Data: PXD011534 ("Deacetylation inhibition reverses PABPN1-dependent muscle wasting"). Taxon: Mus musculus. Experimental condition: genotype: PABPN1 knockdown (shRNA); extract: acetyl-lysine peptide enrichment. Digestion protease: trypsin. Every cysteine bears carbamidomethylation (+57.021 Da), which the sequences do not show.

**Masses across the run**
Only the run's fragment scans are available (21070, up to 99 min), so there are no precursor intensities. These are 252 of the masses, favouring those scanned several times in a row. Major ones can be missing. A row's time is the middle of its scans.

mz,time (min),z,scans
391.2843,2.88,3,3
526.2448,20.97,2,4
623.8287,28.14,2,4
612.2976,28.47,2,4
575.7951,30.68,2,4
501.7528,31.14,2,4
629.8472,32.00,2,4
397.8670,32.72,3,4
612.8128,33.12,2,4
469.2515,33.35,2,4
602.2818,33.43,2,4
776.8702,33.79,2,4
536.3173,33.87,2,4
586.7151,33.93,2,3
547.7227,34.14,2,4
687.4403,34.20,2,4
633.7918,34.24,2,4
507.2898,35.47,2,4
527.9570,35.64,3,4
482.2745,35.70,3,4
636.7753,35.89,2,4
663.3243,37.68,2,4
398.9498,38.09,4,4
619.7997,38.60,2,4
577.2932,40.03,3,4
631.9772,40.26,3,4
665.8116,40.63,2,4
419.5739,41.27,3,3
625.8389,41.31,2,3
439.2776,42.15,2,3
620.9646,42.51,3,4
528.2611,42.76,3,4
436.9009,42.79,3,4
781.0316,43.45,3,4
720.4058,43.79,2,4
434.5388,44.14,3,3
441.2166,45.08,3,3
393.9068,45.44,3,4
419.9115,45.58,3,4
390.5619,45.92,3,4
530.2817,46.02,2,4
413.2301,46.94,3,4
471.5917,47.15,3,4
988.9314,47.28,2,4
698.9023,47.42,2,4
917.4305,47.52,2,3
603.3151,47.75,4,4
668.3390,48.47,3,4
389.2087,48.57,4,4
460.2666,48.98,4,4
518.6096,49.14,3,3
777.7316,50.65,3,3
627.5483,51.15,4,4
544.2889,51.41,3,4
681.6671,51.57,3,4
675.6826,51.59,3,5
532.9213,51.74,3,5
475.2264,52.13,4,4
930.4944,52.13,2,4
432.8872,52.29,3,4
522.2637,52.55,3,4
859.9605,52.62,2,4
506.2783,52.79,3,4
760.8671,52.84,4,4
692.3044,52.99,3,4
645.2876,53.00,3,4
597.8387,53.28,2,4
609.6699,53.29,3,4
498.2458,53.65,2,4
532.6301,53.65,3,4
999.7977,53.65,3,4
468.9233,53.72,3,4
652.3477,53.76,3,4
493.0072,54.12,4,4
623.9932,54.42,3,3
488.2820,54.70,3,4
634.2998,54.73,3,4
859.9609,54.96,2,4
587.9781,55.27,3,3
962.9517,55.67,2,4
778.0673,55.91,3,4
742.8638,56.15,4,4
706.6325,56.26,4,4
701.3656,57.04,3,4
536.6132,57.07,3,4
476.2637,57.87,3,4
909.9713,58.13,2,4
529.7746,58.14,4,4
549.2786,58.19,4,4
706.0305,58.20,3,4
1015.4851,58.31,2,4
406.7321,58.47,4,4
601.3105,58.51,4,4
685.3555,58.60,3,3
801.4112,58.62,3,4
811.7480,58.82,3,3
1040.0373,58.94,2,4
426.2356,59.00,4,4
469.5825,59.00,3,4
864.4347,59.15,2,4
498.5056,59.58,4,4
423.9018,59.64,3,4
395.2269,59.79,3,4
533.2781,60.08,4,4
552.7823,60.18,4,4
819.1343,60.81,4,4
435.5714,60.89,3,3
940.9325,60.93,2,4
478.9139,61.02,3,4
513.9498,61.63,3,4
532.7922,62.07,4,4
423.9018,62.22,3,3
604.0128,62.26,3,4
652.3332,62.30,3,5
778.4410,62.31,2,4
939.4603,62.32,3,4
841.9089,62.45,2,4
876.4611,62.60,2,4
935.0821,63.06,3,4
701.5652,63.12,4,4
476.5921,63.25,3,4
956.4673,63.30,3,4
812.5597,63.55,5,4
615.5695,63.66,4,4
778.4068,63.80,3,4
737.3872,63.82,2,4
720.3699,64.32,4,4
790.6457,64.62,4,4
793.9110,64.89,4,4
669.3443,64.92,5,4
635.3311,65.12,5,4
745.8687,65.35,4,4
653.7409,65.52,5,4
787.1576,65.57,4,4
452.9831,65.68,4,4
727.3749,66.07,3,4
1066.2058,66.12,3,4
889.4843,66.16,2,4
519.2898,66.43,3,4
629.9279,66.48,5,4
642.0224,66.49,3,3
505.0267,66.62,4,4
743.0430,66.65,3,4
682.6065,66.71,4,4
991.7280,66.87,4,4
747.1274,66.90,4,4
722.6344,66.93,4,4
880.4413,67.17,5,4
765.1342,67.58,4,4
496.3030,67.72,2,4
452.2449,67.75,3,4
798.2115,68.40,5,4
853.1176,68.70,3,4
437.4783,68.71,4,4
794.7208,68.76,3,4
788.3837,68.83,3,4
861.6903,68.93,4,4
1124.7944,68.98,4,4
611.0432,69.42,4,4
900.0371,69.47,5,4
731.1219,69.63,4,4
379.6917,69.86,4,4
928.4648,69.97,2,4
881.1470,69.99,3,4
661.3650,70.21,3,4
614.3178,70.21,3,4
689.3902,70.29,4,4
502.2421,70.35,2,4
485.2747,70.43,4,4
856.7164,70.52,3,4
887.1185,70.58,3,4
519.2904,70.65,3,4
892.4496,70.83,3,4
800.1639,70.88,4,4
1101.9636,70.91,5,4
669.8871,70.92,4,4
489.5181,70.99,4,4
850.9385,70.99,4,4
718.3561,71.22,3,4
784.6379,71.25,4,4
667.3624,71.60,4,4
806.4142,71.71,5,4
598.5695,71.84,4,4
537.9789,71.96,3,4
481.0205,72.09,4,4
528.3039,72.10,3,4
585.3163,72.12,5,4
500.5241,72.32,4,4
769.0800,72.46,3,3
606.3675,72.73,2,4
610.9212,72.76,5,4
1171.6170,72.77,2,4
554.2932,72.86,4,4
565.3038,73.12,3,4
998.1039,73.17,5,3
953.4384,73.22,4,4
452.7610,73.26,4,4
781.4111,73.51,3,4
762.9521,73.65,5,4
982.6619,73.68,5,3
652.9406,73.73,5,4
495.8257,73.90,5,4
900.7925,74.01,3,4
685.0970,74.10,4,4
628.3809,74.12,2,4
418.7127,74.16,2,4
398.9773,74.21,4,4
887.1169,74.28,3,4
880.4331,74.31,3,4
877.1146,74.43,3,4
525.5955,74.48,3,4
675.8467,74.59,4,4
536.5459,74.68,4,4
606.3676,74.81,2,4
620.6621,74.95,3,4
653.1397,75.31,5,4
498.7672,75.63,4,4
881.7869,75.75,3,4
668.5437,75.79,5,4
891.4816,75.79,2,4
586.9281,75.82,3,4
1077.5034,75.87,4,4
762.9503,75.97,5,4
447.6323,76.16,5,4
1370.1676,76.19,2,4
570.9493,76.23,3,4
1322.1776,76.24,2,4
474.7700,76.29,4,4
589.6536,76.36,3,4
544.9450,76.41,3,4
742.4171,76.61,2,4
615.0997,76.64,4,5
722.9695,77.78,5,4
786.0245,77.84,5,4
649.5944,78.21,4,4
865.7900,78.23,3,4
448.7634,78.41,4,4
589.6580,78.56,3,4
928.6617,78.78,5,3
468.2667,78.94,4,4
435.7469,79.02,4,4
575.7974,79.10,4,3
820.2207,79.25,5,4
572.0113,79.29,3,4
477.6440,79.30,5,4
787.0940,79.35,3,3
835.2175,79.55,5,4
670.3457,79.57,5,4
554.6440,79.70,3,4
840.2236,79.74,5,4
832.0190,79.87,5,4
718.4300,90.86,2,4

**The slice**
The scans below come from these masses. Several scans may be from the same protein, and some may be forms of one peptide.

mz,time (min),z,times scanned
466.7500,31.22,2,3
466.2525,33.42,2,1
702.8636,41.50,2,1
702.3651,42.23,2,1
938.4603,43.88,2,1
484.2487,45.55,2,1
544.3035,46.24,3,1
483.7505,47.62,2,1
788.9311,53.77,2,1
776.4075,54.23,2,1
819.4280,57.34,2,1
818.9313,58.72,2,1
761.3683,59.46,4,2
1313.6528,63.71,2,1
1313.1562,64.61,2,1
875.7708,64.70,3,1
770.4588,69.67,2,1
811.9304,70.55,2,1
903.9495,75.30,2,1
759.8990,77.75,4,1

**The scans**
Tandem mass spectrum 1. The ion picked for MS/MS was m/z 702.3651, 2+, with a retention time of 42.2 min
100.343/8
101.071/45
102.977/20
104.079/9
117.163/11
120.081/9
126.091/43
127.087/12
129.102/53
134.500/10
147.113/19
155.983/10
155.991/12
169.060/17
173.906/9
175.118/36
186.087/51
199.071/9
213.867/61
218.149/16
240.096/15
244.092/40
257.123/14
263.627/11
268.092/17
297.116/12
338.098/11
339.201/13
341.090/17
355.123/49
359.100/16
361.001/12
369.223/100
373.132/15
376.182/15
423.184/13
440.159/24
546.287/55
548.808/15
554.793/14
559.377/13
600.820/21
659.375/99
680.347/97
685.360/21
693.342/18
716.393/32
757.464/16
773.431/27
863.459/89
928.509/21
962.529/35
Peak assignments:
101.071,Q immonium
120.081,F immonium
126.091,K(ac)-NH3 immonium
129.102,y1-H2O
147.113,y1
169.060,b2-NH3
186.087,b2
297.116,b3-NH3
376.182,y3
546.287,y5
600.820,y10-H2O^2+
716.393,y6
863.459,y7
962.529,y8
Peptide call: GQQQVFK[Acetyl]GLNDK
Estimated confidence: firm, 99%
Protein: Trifunctional enzyme subunit alpha, mitochondrial (Hadha, Q8BMS1)

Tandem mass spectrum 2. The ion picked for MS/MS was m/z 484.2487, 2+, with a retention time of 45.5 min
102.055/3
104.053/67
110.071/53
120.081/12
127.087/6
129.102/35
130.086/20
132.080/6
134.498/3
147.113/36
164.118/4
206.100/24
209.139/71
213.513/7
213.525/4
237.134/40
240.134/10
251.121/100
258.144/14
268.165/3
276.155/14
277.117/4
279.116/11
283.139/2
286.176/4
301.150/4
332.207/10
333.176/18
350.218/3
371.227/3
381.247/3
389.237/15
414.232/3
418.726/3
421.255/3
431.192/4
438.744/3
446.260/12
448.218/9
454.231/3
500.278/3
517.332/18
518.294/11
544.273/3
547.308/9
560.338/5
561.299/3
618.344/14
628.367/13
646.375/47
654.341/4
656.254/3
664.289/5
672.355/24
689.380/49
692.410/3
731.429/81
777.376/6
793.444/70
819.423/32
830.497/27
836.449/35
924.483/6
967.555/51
Peak assignments:
102.055,E immonium
104.053,M immonium
120.081,F immonium
129.102,y1-H2O
130.086,y1-NH3
147.113,y1
251.121,a2
258.144,y2-H2O
276.155,y2
279.116,b2
371.227,y3-H2O
389.237,y3
414.232,internal EK[Carbamyl]L
418.726,y6^2+
448.218,internal FEK[Carbamyl]
560.338,y4
561.299,internal FEK[Carbamyl]L
672.355,y5-NH3
689.380,y5
819.423,y6-NH3
836.449,y6
Peptide call: MFEK[Carbamyl]LEK
Estimated confidence: good, 90%
Protein: Trifunctional enzyme subunit alpha, mitochondrial (Hadha, Q8BMS1)

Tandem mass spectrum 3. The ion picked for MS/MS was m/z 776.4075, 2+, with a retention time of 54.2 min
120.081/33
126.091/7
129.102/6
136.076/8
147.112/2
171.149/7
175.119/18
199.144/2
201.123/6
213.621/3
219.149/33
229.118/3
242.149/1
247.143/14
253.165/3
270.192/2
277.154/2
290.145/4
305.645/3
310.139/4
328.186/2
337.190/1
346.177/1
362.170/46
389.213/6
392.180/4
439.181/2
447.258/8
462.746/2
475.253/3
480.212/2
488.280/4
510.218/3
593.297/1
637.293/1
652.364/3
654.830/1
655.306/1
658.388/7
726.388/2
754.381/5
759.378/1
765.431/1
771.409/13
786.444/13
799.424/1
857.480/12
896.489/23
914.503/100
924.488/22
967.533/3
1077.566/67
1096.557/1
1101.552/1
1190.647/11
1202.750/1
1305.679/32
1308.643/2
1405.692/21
Peak assignments:
120.081,F immonium
126.091,K(ac)-NH3 immonium
136.076,Y immonium
171.149,internal VV-CO
175.119,y1
199.144,internal VV
201.123,internal DL-CO
219.149,a2
229.118,internal DL
247.143,b2
277.154,internal LY
290.145,y2
328.186,internal VDL
362.170,b3
389.213,y3
392.180,internal DLY
447.258,a4
475.253,b4
488.280,y4
658.388,y5
786.444,y6
857.480,y7
896.489,y8-H2O
914.503,y8
1077.566,y9
1190.647,y10
1305.679,y11
Peptide call: FVDLYGAQK[Acetyl]VVDR
Estimated confidence: firm, 99%
Protein: Trifunctional enzyme subunit alpha, mitochondrial (Hadha, Q8BMS1)

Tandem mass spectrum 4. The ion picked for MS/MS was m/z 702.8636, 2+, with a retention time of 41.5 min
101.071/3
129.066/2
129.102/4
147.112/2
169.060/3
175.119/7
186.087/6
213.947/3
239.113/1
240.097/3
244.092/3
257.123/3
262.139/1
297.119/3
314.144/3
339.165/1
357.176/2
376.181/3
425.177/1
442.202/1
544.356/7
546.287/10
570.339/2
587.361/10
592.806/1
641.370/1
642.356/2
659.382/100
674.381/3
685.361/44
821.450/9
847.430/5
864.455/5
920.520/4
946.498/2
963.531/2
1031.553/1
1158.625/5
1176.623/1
Compared with scan 1, this peptide measures about 1.00 Da heavier. Recurring here: that scan's b2, y1, y3 and y5. Moved by the same mass: scan 1's y7 to 864.455, y8 to 963.531.
Peak assignments:
101.071,Q immonium
129.102,y1-H2O
147.112,y1
169.060,b2-NH3
186.087,b2
262.139,y2
297.119,b3-NH3
314.144,b3
376.181,y3
425.177,b4-NH3
442.202,b4
546.287,y5
847.430,y7-NH3
864.455,y7
946.498,y8-NH3
963.531,y8
Peptide call: GQQQVFK[Carbamyl]GLNDK
Estimated confidence: tentative, 55%
Protein: Trifunctional enzyme subunit alpha, mitochondrial (Hadha, Q8BMS1), if the peptide is right

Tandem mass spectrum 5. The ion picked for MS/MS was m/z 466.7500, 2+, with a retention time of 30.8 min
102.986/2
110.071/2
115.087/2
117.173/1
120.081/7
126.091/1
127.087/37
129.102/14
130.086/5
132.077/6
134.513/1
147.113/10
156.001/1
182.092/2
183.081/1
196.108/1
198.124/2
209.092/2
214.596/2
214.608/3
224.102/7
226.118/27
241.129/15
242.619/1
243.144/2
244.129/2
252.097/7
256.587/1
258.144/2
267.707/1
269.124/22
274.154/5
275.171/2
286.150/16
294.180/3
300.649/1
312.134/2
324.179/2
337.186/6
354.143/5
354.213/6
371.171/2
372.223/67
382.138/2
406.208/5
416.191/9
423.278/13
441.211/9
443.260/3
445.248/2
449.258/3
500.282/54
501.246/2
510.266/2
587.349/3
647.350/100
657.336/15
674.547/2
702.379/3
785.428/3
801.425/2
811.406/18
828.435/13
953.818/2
Peak assignments:
120.081,F immonium
126.091,K(ac)-NH3 immonium
129.102,y1-H2O
130.086,y1-NH3
147.113,y1
198.124,internal PQ-CO
226.118,internal PQ
258.144,y2-NH3
275.171,y2
324.179,y6^2+
354.213,y3-H2O
372.223,y3
443.260,y4
500.282,y5
647.350,y6
657.336,b6
Peptide call: NK[Acetyl]FGAPQK selected as M+1
Estimated confidence: fair, 70%
Not ruled out: N[Deamidated]K[Acetyl]FGAPQK [speculative, 20%]
Either deamidation, or the instrument picked a heavier isotope.
Protein: Trifunctional enzyme subunit alpha, mitochondrial (Hadha, Q8BMS1)

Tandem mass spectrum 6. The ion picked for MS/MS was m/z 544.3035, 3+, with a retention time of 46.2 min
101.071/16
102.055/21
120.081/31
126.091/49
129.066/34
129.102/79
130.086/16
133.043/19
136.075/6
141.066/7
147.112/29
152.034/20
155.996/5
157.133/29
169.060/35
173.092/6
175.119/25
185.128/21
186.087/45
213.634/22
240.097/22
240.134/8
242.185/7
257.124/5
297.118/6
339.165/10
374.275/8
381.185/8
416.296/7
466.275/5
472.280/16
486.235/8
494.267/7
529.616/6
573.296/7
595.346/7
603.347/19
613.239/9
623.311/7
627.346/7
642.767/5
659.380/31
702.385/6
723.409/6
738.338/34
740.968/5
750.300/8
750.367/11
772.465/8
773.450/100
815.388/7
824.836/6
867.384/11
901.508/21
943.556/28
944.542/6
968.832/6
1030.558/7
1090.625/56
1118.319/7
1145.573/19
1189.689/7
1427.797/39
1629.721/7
Relative to scan 1, the neutral mass is about 227.17 Da heavier. Shared peaks include scan 1's b2 and y1. Shifted by that mass: that scan's y3 to 603.347 (y5 here), y5 to 773.450 (y7 here), y6 to 943.556 (y8 here), y7 to 1090.625 (y9 here), y8 to 1189.689 (y10 here).
Peak assignments:
101.071,Q immonium
120.081,F immonium
126.091,K(ac)-NH3 immonium
129.102,y1-H2O
130.086,y1-NH3
147.112,y1
169.060,b2-NH3
186.087,b2
257.124,internal QQ
297.118,b3-NH3
374.275,y3
472.280,y8^2+
595.346,y10^2+
603.347,y5
659.380,y11^2+
723.409,y12^2+
773.450,y7
943.556,y8
1090.625,y9
1189.689,y10
1427.797,y12-H2O
Peptide call: GQQQVFK[Acetyl]GLNDKVK
Estimated confidence: good, 90%
Protein: Trifunctional enzyme subunit alpha, mitochondrial (Hadha, Q8BMS1)

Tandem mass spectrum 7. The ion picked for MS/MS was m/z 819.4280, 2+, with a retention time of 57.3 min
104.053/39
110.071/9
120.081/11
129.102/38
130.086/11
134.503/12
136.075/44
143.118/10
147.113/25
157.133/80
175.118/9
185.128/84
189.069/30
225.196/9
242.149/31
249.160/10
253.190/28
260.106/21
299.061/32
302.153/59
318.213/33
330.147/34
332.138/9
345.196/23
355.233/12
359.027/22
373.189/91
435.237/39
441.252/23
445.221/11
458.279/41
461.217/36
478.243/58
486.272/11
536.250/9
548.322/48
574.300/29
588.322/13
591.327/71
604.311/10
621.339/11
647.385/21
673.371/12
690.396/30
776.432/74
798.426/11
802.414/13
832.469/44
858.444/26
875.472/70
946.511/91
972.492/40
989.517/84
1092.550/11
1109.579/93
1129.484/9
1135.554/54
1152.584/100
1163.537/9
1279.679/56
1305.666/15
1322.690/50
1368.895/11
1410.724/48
Peak assignments:
104.053,M immonium
129.102,y1-H2O
130.086,y1-NH3
136.075,Y immonium
147.113,y1
157.133,a2
185.128,b2
189.069,internal MG
302.153,internal LMG
318.213,y2
332.138,internal CK[Carbamyl]
345.196,a4
373.189,b4
445.221,internal LCK[Carbamyl]
458.279,a5
461.217,y3-NH3
478.243,y3
486.272,b5
574.300,y4-NH3
591.327,y4
673.371,y5-NH3
690.396,y5
858.444,y7-NH3
875.472,y7
972.492,y8-NH3
989.517,y8
1135.554,y9-NH3
1152.584,y9
1305.666,y11-NH3
1322.690,y11
Peptide call: ALMGLYNGQVLCK[Carbamyl]K
Estimated confidence: good, 90%
Protein: Trifunctional enzyme subunit alpha, mitochondrial (Hadha, Q8BMS1)

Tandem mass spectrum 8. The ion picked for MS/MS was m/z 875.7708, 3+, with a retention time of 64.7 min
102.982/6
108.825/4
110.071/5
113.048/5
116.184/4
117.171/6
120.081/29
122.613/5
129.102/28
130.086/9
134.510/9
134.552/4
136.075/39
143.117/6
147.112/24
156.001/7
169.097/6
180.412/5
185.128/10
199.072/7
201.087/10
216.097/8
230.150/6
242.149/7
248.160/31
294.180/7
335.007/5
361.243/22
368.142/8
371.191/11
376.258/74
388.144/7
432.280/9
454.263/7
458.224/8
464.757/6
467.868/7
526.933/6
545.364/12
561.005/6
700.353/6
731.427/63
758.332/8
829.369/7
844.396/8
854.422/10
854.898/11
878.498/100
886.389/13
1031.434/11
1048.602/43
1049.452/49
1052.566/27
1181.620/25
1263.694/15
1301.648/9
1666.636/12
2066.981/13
Peak assignments:
120.081,F immonium
129.102,y1-H2O
130.086,y1-NH3
136.075,Y immonium
143.117,K(ac) immonium
147.112,y1
185.128,internal LA
201.087,internal AE
216.097,internal SQ
230.150,y2-H2O
242.149,b3
248.160,y2
361.243,y3
371.191,b4
388.144,internal QGSD
432.280,y4
545.364,y5
731.427,y7
758.332,b8
829.369,b9
878.498,y8
886.389,b10
1031.434,b11-H2O
1048.602,y9
1049.452,b11
1263.694,y11
Peptide call: AGLEQGSDAGYLAESQK[Acetyl]FGELALTK
Estimated confidence: firm, 99%
Protein: Trifunctional enzyme subunit alpha, mitochondrial (Hadha, Q8BMS1)

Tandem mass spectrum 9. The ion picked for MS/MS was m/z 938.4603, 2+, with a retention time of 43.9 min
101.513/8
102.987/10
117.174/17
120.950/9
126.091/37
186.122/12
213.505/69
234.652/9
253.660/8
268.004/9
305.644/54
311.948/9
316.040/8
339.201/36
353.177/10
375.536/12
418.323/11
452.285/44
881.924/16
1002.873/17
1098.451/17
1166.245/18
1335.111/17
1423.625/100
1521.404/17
Peak assignments: none
Peptide call: none found

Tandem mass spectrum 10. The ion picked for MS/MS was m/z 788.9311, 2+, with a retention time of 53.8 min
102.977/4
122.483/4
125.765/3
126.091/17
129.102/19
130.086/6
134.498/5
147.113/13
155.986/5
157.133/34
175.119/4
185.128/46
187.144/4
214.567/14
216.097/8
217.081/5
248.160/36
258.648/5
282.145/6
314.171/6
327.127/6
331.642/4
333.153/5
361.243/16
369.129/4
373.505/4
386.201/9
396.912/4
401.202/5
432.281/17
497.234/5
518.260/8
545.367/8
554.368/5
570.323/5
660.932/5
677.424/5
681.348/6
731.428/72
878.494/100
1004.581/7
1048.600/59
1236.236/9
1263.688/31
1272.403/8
Relative to scan 8, this peptide measures about 1048.44 Da lighter. Shared peaks include that scan's y2, y3, y4, y5, y7, y8, y9 and y11.
Peak assignments:
126.091,K(ac)-NH3 immonium
129.102,y1-H2O
130.086,y1-NH3
147.113,y1
157.133,a2
185.128,b2
216.097,internal SQ
217.081,internal ES
248.160,y2
314.171,b3
361.243,y3
386.201,internal SQK[Acetyl]
401.202,b4
432.281,y4
545.367,y5
681.348,b6-H2O
731.428,y7
878.494,y8
1048.600,y9
1263.688,y11
Peptide call: LAESQK[Acetyl]FGELALTK
Estimated confidence: firm, 99%
Protein: Trifunctional enzyme subunit alpha, mitochondrial (Hadha, Q8BMS1)

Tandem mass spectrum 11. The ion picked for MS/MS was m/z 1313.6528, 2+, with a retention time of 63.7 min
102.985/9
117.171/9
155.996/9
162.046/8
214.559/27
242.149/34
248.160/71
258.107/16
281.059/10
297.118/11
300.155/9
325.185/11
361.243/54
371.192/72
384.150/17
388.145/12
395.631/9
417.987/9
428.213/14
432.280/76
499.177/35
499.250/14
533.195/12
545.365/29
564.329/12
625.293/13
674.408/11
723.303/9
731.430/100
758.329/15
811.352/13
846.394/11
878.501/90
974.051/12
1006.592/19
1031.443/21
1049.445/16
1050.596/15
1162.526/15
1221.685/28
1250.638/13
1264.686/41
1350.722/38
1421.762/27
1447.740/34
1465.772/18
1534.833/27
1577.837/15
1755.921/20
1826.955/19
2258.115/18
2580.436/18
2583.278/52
Compared with scan 8, this peptide measures about 1.00 Da heavier. Recurring here: that scan's b8, b11, y2, y3, y4, y5, y7 and y8. Shifted by that mass: scan 8's y11 to 1264.686.
Peak assignments:
242.149,b3
248.160,y2
258.107,internal EQ
300.155,internal Q[Deamidated]K[Acetyl]
361.243,y3
371.192,b4
388.145,internal QGSD
428.213,internal GLEQ
432.280,y4
499.250,b5
545.365,y5
625.293,b7-H2O
674.408,y6
731.430,y7
758.329,b8
811.352,b9-H2O
878.501,y8
1031.443,b11-H2O
1049.445,b11
1162.526,b12
1264.686,y11
1447.740,y13-NH3
1577.837,y14
Peptide call: AGLEQGSDAGYLAESQ[Deamidated]K[Acetyl]FGELALTK
Estimated confidence: fair, 80%
Not ruled out: AGLEQGSDAGYLAESQK[Acetyl]FGELALTK selected as M+1 [speculative, 5%]
Either deamidation, or the instrument picked a heavier isotope.
Protein: Trifunctional enzyme subunit alpha, mitochondrial (Hadha, Q8BMS1)

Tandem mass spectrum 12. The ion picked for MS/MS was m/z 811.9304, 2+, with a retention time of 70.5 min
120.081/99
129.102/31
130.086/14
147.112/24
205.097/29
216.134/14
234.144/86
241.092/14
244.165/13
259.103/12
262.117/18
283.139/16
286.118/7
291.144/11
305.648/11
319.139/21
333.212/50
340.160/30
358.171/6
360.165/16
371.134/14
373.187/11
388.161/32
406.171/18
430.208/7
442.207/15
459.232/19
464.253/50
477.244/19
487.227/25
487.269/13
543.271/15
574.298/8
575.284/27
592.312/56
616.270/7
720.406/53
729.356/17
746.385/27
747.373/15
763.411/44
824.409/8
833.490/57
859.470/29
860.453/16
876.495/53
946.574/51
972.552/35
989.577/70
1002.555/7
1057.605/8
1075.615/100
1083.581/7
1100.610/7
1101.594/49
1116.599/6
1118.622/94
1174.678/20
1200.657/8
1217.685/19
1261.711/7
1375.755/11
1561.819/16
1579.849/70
Peak assignments:
120.081,F immonium
129.102,y1-H2O
130.086,y1-NH3
147.112,y1
205.097,b2
216.134,y2-H2O
234.144,y2
259.103,internal GGGS
262.117,b3
291.144,a4
319.139,b4
333.212,y3
388.161,b5-H2O
406.171,b5
464.253,y4
487.227,b6-H2O
574.298,y5-H2O
575.284,y5-NH3
592.312,y5
616.270,b7-H2O
729.356,b8-H2O
746.385,y6-NH3
763.411,y6
859.470,y7-NH3
860.453,b9
876.495,y7
972.552,y8-NH3
989.577,y8
1100.610,y9-H2O
1101.594,y9-NH3
1118.622,y9
1200.657,y10-NH3
1217.685,y10
Peptide call: FGGGSVELLK[Carbamyl]QMVSK
Estimated confidence: good, 90%
Protein: Trifunctional enzyme subunit alpha, mitochondrial (Hadha, Q8BMS1)

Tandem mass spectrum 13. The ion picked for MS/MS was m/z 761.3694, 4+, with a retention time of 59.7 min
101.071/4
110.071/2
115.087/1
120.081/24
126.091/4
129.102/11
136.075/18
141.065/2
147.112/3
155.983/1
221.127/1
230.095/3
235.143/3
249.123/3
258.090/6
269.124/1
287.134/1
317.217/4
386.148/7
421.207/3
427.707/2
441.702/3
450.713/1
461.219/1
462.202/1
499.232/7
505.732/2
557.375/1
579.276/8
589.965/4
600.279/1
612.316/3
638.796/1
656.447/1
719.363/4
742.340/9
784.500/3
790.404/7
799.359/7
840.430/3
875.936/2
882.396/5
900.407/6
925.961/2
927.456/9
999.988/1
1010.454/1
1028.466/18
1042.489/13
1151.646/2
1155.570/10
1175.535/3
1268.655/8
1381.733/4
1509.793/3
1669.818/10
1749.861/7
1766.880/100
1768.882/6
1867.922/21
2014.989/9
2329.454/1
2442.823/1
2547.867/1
Peak assignments:
101.071,Q immonium
110.071,H immonium
120.081,F immonium
126.091,K(ac)-NH3 immonium
129.102,y1-H2O
136.075,Y immonium
147.112,y1
221.127,internal FT-CO
230.095,internal PC-CO
249.123,internal FT
258.090,internal PC
269.124,internal GTQ-H2O
287.134,internal GTQ
317.217,y2
386.148,internal PCQ
421.207,b3
441.702,b8-H2O^2+
450.713,b8^2+
499.232,internal PCQL
505.732,b9-H2O^2+
579.276,b5
612.316,internal PCQLL
638.796,b11^2+
719.363,y6
742.340,b6
790.404,y7
799.359,b7
882.396,b8-H2O
900.407,b8
925.961,y16-NH3^2+
927.456,y8
1010.454,b9-H2O
1028.466,b9
1042.489,y9
1155.570,y10
1175.535,b10
1268.655,y11
1381.733,y12
1509.793,y13
1669.818,y14
1749.861,y15-NH3
1766.880,y15
1867.922,y16
2014.989,y17
Peptide call: KYESAYGTQFTPCQLLLDHANNSSK[Acetyl]K
Estimated confidence: firm, 99%
Protein: Trifunctional enzyme subunit alpha, mitochondrial (Hadha, Q8BMS1)

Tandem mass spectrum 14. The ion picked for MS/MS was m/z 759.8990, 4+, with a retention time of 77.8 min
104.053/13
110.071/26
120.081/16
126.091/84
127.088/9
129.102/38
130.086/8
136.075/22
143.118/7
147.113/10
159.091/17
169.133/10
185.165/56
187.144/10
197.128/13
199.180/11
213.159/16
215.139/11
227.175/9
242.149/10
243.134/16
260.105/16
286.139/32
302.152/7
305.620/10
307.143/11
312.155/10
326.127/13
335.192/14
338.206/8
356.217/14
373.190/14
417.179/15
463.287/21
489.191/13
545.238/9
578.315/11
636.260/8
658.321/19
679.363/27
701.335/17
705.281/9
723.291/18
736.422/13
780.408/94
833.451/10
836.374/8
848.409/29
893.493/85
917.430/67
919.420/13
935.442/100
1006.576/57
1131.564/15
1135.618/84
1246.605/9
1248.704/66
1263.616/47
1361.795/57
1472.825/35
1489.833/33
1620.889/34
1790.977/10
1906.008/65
Peak assignments:
104.053,M immonium
110.071,H immonium
120.081,F immonium
126.091,K(ac)-NH3 immonium
129.102,y1-H2O
130.086,y1-NH3
136.075,Y immonium
143.118,K(ac) immonium
147.113,y1
169.133,internal PV-CO
185.165,a2
187.144,internal IT-CO
197.128,internal PV
199.180,internal LL-CO
213.159,b2
215.139,internal IT
227.175,internal LL
242.149,internal QL
243.134,internal LE
260.105,internal MQ
286.139,internal DK[Acetyl]
302.152,internal K[Acetyl]M
312.155,internal PVD
326.127,internal GMH
335.192,y3
338.206,internal LLE-H2O
356.217,internal LLE
373.190,internal MQL
417.179,internal DK[Acetyl]M
463.287,y4
489.191,internal GMHY
545.238,internal DK[Acetyl]MQ
578.315,y5
679.363,y6
736.422,y13-H2O^2+
780.408,y7
848.409,b7
893.493,y8
917.430,b8-H2O
935.442,b8
1006.576,y9
1131.564,b10
1135.618,y10
1248.704,y11
1361.795,y12
1472.825,y13-NH3
1489.833,y13
1620.889,y14
1790.977,y15
1906.008,y16
Peptide call: VIGMHYFSPVDK[Acetyl]MQLLEIITTDKTSK
Estimated confidence: firm, 99%
Protein: Trifunctional enzyme subunit alpha, mitochondrial (Hadha, Q8BMS1)

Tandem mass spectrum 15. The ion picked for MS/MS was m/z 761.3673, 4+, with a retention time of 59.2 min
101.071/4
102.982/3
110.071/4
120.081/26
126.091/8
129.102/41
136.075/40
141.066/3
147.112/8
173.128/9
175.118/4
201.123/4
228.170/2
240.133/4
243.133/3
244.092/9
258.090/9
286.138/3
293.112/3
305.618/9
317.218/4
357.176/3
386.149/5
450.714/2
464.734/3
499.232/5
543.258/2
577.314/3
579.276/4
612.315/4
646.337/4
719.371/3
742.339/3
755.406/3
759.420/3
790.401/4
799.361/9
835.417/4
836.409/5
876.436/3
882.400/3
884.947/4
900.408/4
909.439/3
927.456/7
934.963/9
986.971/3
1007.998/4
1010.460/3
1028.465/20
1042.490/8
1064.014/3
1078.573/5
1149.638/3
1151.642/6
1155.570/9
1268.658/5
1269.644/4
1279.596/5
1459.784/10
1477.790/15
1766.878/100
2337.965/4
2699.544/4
Same precursor as scan 13 and at about the same time. Recurring here: that scan's y2, y6, y7, y8, y9, y10, y11 and y15.
Peak assignments:
101.071,Q immonium
110.071,H immonium
120.081,F immonium
126.091,K(ac)-NH3 immonium
129.102,y1-H2O
136.075,Y immonium
147.112,y1
258.090,internal PC
293.112,internal YE
317.218,y2
386.149,internal PCQ
499.232,internal PCQL
579.276,b5
612.315,internal PCQLL
719.371,y6
742.339,b6
755.406,y13^2+
790.401,y7
799.361,b7
835.417,y14^2+
882.400,b8-H2O
900.408,b8
927.456,y8
1007.998,y17^2+
1010.460,b9-H2O
1028.465,b9
1042.490,y9
1155.570,y10
1268.658,y11
1766.878,y15
Peptide call: KYESAYGTQFTPCQLLLDHANNSSK[Acetyl]K
Estimated confidence: firm, 99%
Protein: Trifunctional enzyme subunit alpha, mitochondrial (Hadha, Q8BMS1)

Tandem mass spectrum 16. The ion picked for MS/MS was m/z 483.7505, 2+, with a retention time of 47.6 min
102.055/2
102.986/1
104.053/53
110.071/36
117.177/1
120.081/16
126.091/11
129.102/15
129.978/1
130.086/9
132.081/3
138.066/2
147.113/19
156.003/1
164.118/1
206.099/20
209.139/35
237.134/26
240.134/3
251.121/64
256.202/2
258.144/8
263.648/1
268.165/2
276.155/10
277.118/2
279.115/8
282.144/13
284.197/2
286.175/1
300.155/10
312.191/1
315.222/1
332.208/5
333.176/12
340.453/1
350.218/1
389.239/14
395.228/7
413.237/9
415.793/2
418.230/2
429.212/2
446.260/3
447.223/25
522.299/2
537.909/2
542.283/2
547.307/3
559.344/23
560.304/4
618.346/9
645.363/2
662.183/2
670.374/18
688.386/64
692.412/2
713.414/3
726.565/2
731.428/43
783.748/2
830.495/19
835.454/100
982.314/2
Against scan 2, the neutral mass is about 1.00 Da lighter. Recurring here: that scan's b2, y1, y2 and y3. Shifted by that mass, divided by the ion's charge: scan 2's y4 to 559.344, y5 to 688.386, y6 to 835.454, y6^2+ to 418.230.
Peak assignments:
102.055,E immonium
104.053,M immonium
120.081,F immonium
126.091,K(ac)-NH3 immonium
129.102,y1-H2O
130.086,y1-NH3
147.113,y1
251.121,a2
256.202,internal K[Acetyl]L-CO
258.144,y2-H2O
276.155,y2
277.118,internal FE
279.115,b2
282.144,internal EK[Acetyl]-H2O
284.197,internal K[Acetyl]L
300.155,internal EK[Acetyl]
389.239,y3
395.228,internal EK[Acetyl]L-H2O
413.237,internal EK[Acetyl]L
418.230,y6^2+
429.212,internal FEK[Acetyl]-H2O
447.223,internal FEK[Acetyl]
542.283,internal EK[Acetyl]LE
559.344,y4
560.304,internal FEK[Acetyl]L
670.374,y5-H2O
688.386,y5
835.454,y6
Peptide call: MFEK[Acetyl]LEK
Estimated confidence: firm, 99%
Protein: Trifunctional enzyme subunit alpha, mitochondrial (Hadha, Q8BMS1)
Probable co-eluting peptide: HVLATLGEK (2+), giving b2 237.134, y3 333.176, b3 350.218, y4 446.260, b5 522.299, y5 547.307, y6 618.346, b7 692.412, y7 731.428, y8 830.495

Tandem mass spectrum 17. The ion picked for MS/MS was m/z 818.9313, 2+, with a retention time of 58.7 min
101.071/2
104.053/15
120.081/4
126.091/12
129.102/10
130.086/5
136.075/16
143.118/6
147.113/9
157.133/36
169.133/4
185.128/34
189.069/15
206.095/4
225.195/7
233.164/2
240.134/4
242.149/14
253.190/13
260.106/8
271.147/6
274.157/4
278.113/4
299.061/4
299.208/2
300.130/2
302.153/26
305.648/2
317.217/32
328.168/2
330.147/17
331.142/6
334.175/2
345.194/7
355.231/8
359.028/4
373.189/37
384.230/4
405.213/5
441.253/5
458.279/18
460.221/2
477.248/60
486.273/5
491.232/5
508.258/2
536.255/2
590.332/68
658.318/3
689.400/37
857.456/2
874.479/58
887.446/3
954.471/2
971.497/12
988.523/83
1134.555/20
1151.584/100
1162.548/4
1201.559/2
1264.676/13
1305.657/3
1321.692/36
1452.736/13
Relative to scan 7, this peptide measures about 0.99 Da lighter. Recurring here: scan 7's b2, b4, b5 and y1. Moved by the same mass: scan 7's y2 to 317.217, y3 to 477.248, y4 to 590.332, y5 to 689.400, y7 to 874.479.
Peak assignments:
101.071,Q immonium
104.053,M immonium
126.091,K(ac)-NH3 immonium
129.102,y1-H2O
130.086,y1-NH3
136.075,Y immonium
143.118,K(ac) immonium
147.113,y1
157.133,a2
185.128,b2
189.069,internal MG
278.113,internal YN
299.208,y2-H2O
300.130,internal NGQ
302.153,internal LMG
317.217,y2
331.142,internal CK[Acetyl]
334.175,internal GLY
345.194,a4
373.189,b4
458.279,a5
460.221,y3-NH3
477.248,y3
486.273,b5
590.332,y4
689.400,y5
857.456,y7-NH3
874.479,y7
971.497,y8-NH3
988.523,y8
1134.555,y9-NH3
1151.584,y9
1264.676,y10
1321.692,y11
1452.736,y12
Peptide call: ALMGLYNGQVLCK[Acetyl]K
Estimated confidence: firm, 99%
Protein: Trifunctional enzyme subunit alpha, mitochondrial (Hadha, Q8BMS1)

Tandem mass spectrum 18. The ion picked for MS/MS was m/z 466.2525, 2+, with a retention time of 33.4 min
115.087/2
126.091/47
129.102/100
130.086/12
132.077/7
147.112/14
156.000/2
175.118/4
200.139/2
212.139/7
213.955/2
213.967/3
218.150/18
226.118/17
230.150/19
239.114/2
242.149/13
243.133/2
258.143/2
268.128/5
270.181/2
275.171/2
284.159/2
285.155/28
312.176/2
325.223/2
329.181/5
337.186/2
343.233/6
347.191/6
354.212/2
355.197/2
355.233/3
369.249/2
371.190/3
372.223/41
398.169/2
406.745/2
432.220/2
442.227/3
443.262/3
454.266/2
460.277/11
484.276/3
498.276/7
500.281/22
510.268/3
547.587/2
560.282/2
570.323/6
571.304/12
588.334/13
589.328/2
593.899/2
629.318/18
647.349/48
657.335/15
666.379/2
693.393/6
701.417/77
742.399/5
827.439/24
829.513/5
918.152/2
Peak assignments:
126.091,K(ac)-NH3 immonium
129.102,y1-H2O
130.086,y1-NH3
147.112,y1
226.118,internal GAP
258.143,y2-NH3
268.128,b2-NH3
275.171,y2
285.155,b2
354.212,y3-H2O
355.197,y3-NH3
372.223,y3
432.220,b3
443.262,y4
500.281,y5
560.282,b5
647.349,y6
657.335,b6
Peptide call: NK[Acetyl]FGAPQK
Estimated confidence: firm, 98%
Protein: Trifunctional enzyme subunit alpha, mitochondrial (Hadha, Q8BMS1)
Probable co-eluting peptide: TKIQLEAK (2+), giving y2 218.150, b2 230.150, b3 343.233, y3 347.191, y4 460.277, y5 588.334, y6 701.417, y7 829.513

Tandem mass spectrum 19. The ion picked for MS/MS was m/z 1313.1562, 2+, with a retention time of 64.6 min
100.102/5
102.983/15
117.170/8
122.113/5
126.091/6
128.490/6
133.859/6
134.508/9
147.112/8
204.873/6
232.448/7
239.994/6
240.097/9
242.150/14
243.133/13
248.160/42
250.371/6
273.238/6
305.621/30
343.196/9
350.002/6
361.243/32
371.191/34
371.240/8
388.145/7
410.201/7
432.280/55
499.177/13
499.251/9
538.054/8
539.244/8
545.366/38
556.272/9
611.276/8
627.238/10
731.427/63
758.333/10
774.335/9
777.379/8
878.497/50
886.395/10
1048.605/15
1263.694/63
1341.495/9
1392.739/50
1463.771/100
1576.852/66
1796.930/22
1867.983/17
The same neutral mass as scan 8, at another charge and at about the same time. Shared peaks include scan 8's y2, y3, y4, y5, y7, y8, y9 and y11.
Peak assignments:
126.091,K(ac)-NH3 immonium
147.112,y1
242.150,b3
243.133,internal LE
248.160,y2
343.196,a4
361.243,y3
371.191,b4
388.145,internal QGSD
432.280,y4
499.251,b5
539.244,b6-NH3
545.366,y5
556.272,b6
731.427,y7
758.333,b8
878.497,y8
886.395,b10
1048.605,y9
1263.694,y11
1392.739,y12
1463.771,y13
1576.852,y14
1796.930,y16
1867.983,y17
Peptide call: AGLEQGSDAGYLAESQK[Acetyl]FGELALTK
Estimated confidence: firm, 99%
Protein: Trifunctional enzyme subunit alpha, mitochondrial (Hadha, Q8BMS1)

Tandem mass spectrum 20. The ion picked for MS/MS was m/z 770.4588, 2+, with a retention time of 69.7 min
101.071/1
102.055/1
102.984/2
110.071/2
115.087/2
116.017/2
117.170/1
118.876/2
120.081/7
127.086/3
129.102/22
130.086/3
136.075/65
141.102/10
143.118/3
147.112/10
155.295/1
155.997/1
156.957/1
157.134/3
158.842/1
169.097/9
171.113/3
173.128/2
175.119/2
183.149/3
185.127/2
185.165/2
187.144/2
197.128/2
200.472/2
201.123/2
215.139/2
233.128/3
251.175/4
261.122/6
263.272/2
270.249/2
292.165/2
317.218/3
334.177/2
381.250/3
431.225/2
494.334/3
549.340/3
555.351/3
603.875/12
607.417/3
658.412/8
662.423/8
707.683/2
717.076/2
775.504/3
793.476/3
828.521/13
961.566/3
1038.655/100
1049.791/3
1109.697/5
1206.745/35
Peak assignments:
129.102,y1-H2O
130.086,y1-NH3
136.075,Y immonium
141.102,internal PA-CO
143.118,a2
147.112,y1
169.097,internal PA
171.113,b2
233.128,internal YP-CO
261.122,internal YP
317.218,y3
334.177,b3
381.250,internal PLK[Acetyl]
431.225,b4
494.334,internal PLK[Acetyl]I
549.340,internal PAPLK[Acetyl]
555.351,y10^2+
603.875,y11^2+
607.417,internal PLK[Acetyl]II
658.412,y6
662.423,internal PAPLK[Acetyl]I
828.521,y7
1038.655,y9
1109.697,y10
1206.745,y11
Peptide call: GLYPAPLK[Acetyl]IIDAVK
Estimated confidence: firm, 99%
Protein: Trifunctional enzyme subunit alpha, mitochondrial (Hadha, Q8BMS1)

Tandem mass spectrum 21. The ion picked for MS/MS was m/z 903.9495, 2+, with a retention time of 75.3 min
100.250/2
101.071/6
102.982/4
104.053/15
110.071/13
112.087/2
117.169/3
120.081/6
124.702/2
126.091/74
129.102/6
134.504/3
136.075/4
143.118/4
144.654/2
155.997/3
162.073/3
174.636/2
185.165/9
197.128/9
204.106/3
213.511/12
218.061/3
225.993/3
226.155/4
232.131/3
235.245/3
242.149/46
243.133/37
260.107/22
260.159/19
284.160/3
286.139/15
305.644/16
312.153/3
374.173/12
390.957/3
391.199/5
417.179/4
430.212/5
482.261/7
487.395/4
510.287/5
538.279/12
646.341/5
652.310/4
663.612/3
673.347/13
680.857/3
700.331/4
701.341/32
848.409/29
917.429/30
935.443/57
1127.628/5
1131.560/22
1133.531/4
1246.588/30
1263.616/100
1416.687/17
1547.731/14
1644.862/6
Against scan 14, this peptide measures about 1229.68 Da lighter. The peaks in common include that scan's b7, b8 and b10. Moved by the same mass: scan 14's y14 to 391.199 (y3 here).
Peak assignments:
101.071,Q immonium
104.053,M immonium
110.071,H immonium
120.081,F immonium
126.091,K(ac)-NH3 immonium
136.075,Y immonium
143.118,K(ac) immonium
185.165,a2
197.128,internal PV
242.149,y2-H2O
243.133,y2-NH3
260.107,internal MQ
260.159,y2
284.160,internal SPV
286.139,internal DK[Acetyl]
312.153,internal PVD
374.173,y3-NH3
391.199,y3
417.179,internal DK[Acetyl]M
430.212,internal K[Acetyl]MQ
482.261,internal PVDK[Acetyl]
510.287,a5
538.279,b5
673.347,a6
700.331,b12-NH3^2+
701.341,b6
848.409,b7
917.429,b8-H2O
935.443,b8
1131.560,b10
1246.588,b11
1416.687,b12
1547.731,b13
Peptide call: VIGMHYFSPVDK[Acetyl]MQL
Estimated confidence: firm, 99%
Protein: Trifunctional enzyme subunit alpha, mitochondrial (Hadha, Q8BMS1)

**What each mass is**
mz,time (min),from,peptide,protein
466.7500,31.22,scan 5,NK[Acetyl]FGAPQK selected as M+1 (uncertain),Hadha
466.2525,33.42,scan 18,NK[Acetyl]FGAPQK,Hadha
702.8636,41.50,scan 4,GQQQVFK[Carbamyl]GLNDK (uncertain),"Hadha, if the peptide is right"
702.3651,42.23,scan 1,GQQQVFK[Acetyl]GLNDK,Hadha
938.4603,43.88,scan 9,no label,-
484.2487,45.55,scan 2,MFEK[Carbamyl]LEK,Hadha
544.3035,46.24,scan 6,GQQQVFK[Acetyl]GLNDKVK,Hadha
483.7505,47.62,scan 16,MFEK[Acetyl]LEK,Hadha
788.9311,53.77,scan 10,LAESQK[Acetyl]FGELALTK,Hadha
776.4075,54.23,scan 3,FVDLYGAQK[Acetyl]VVDR,Hadha
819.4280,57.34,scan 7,ALMGLYNGQVLCK[Carbamyl]K,Hadha
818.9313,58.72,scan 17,ALMGLYNGQVLCK[Acetyl]K,Hadha
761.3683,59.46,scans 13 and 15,KYESAYGTQFTPCQLLLDHANNSSK[Acetyl]K,Hadha
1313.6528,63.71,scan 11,AGLEQGSDAGYLAESQ[Deamidated]K[Acetyl]FGELALTK (uncertain),Hadha
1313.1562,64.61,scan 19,AGLEQGSDAGYLAESQK[Acetyl]FGELALTK,Hadha
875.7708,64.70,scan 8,AGLEQGSDAGYLAESQK[Acetyl]FGELALTK,Hadha
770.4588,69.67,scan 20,GLYPAPLK[Acetyl]IIDAVK,Hadha
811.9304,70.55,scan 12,FGGGSVELLK[Carbamyl]QMVSK,Hadha
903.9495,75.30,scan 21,VIGMHYFSPVDK[Acetyl]MQL,Hadha
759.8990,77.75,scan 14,VIGMHYFSPVDK[Acetyl]MQLLEIITTDKTSK,Hadha

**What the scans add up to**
- Scans 1, 2, 3, 5, 6, 7, 8, 10, 11, 12, 13, 14, 15, 16, 17, 18, 19, 20 and 21: 13 peptides of Trifunctional enzyme subunit alpha, mitochondrial (Hadha, Q8BMS1). These scans cover residues 126-132, 296-334, 338-359, 400-413, 494-519, 611-625, 720-732 and 735-760 of its 763 residues. Scan 4 may belong here too.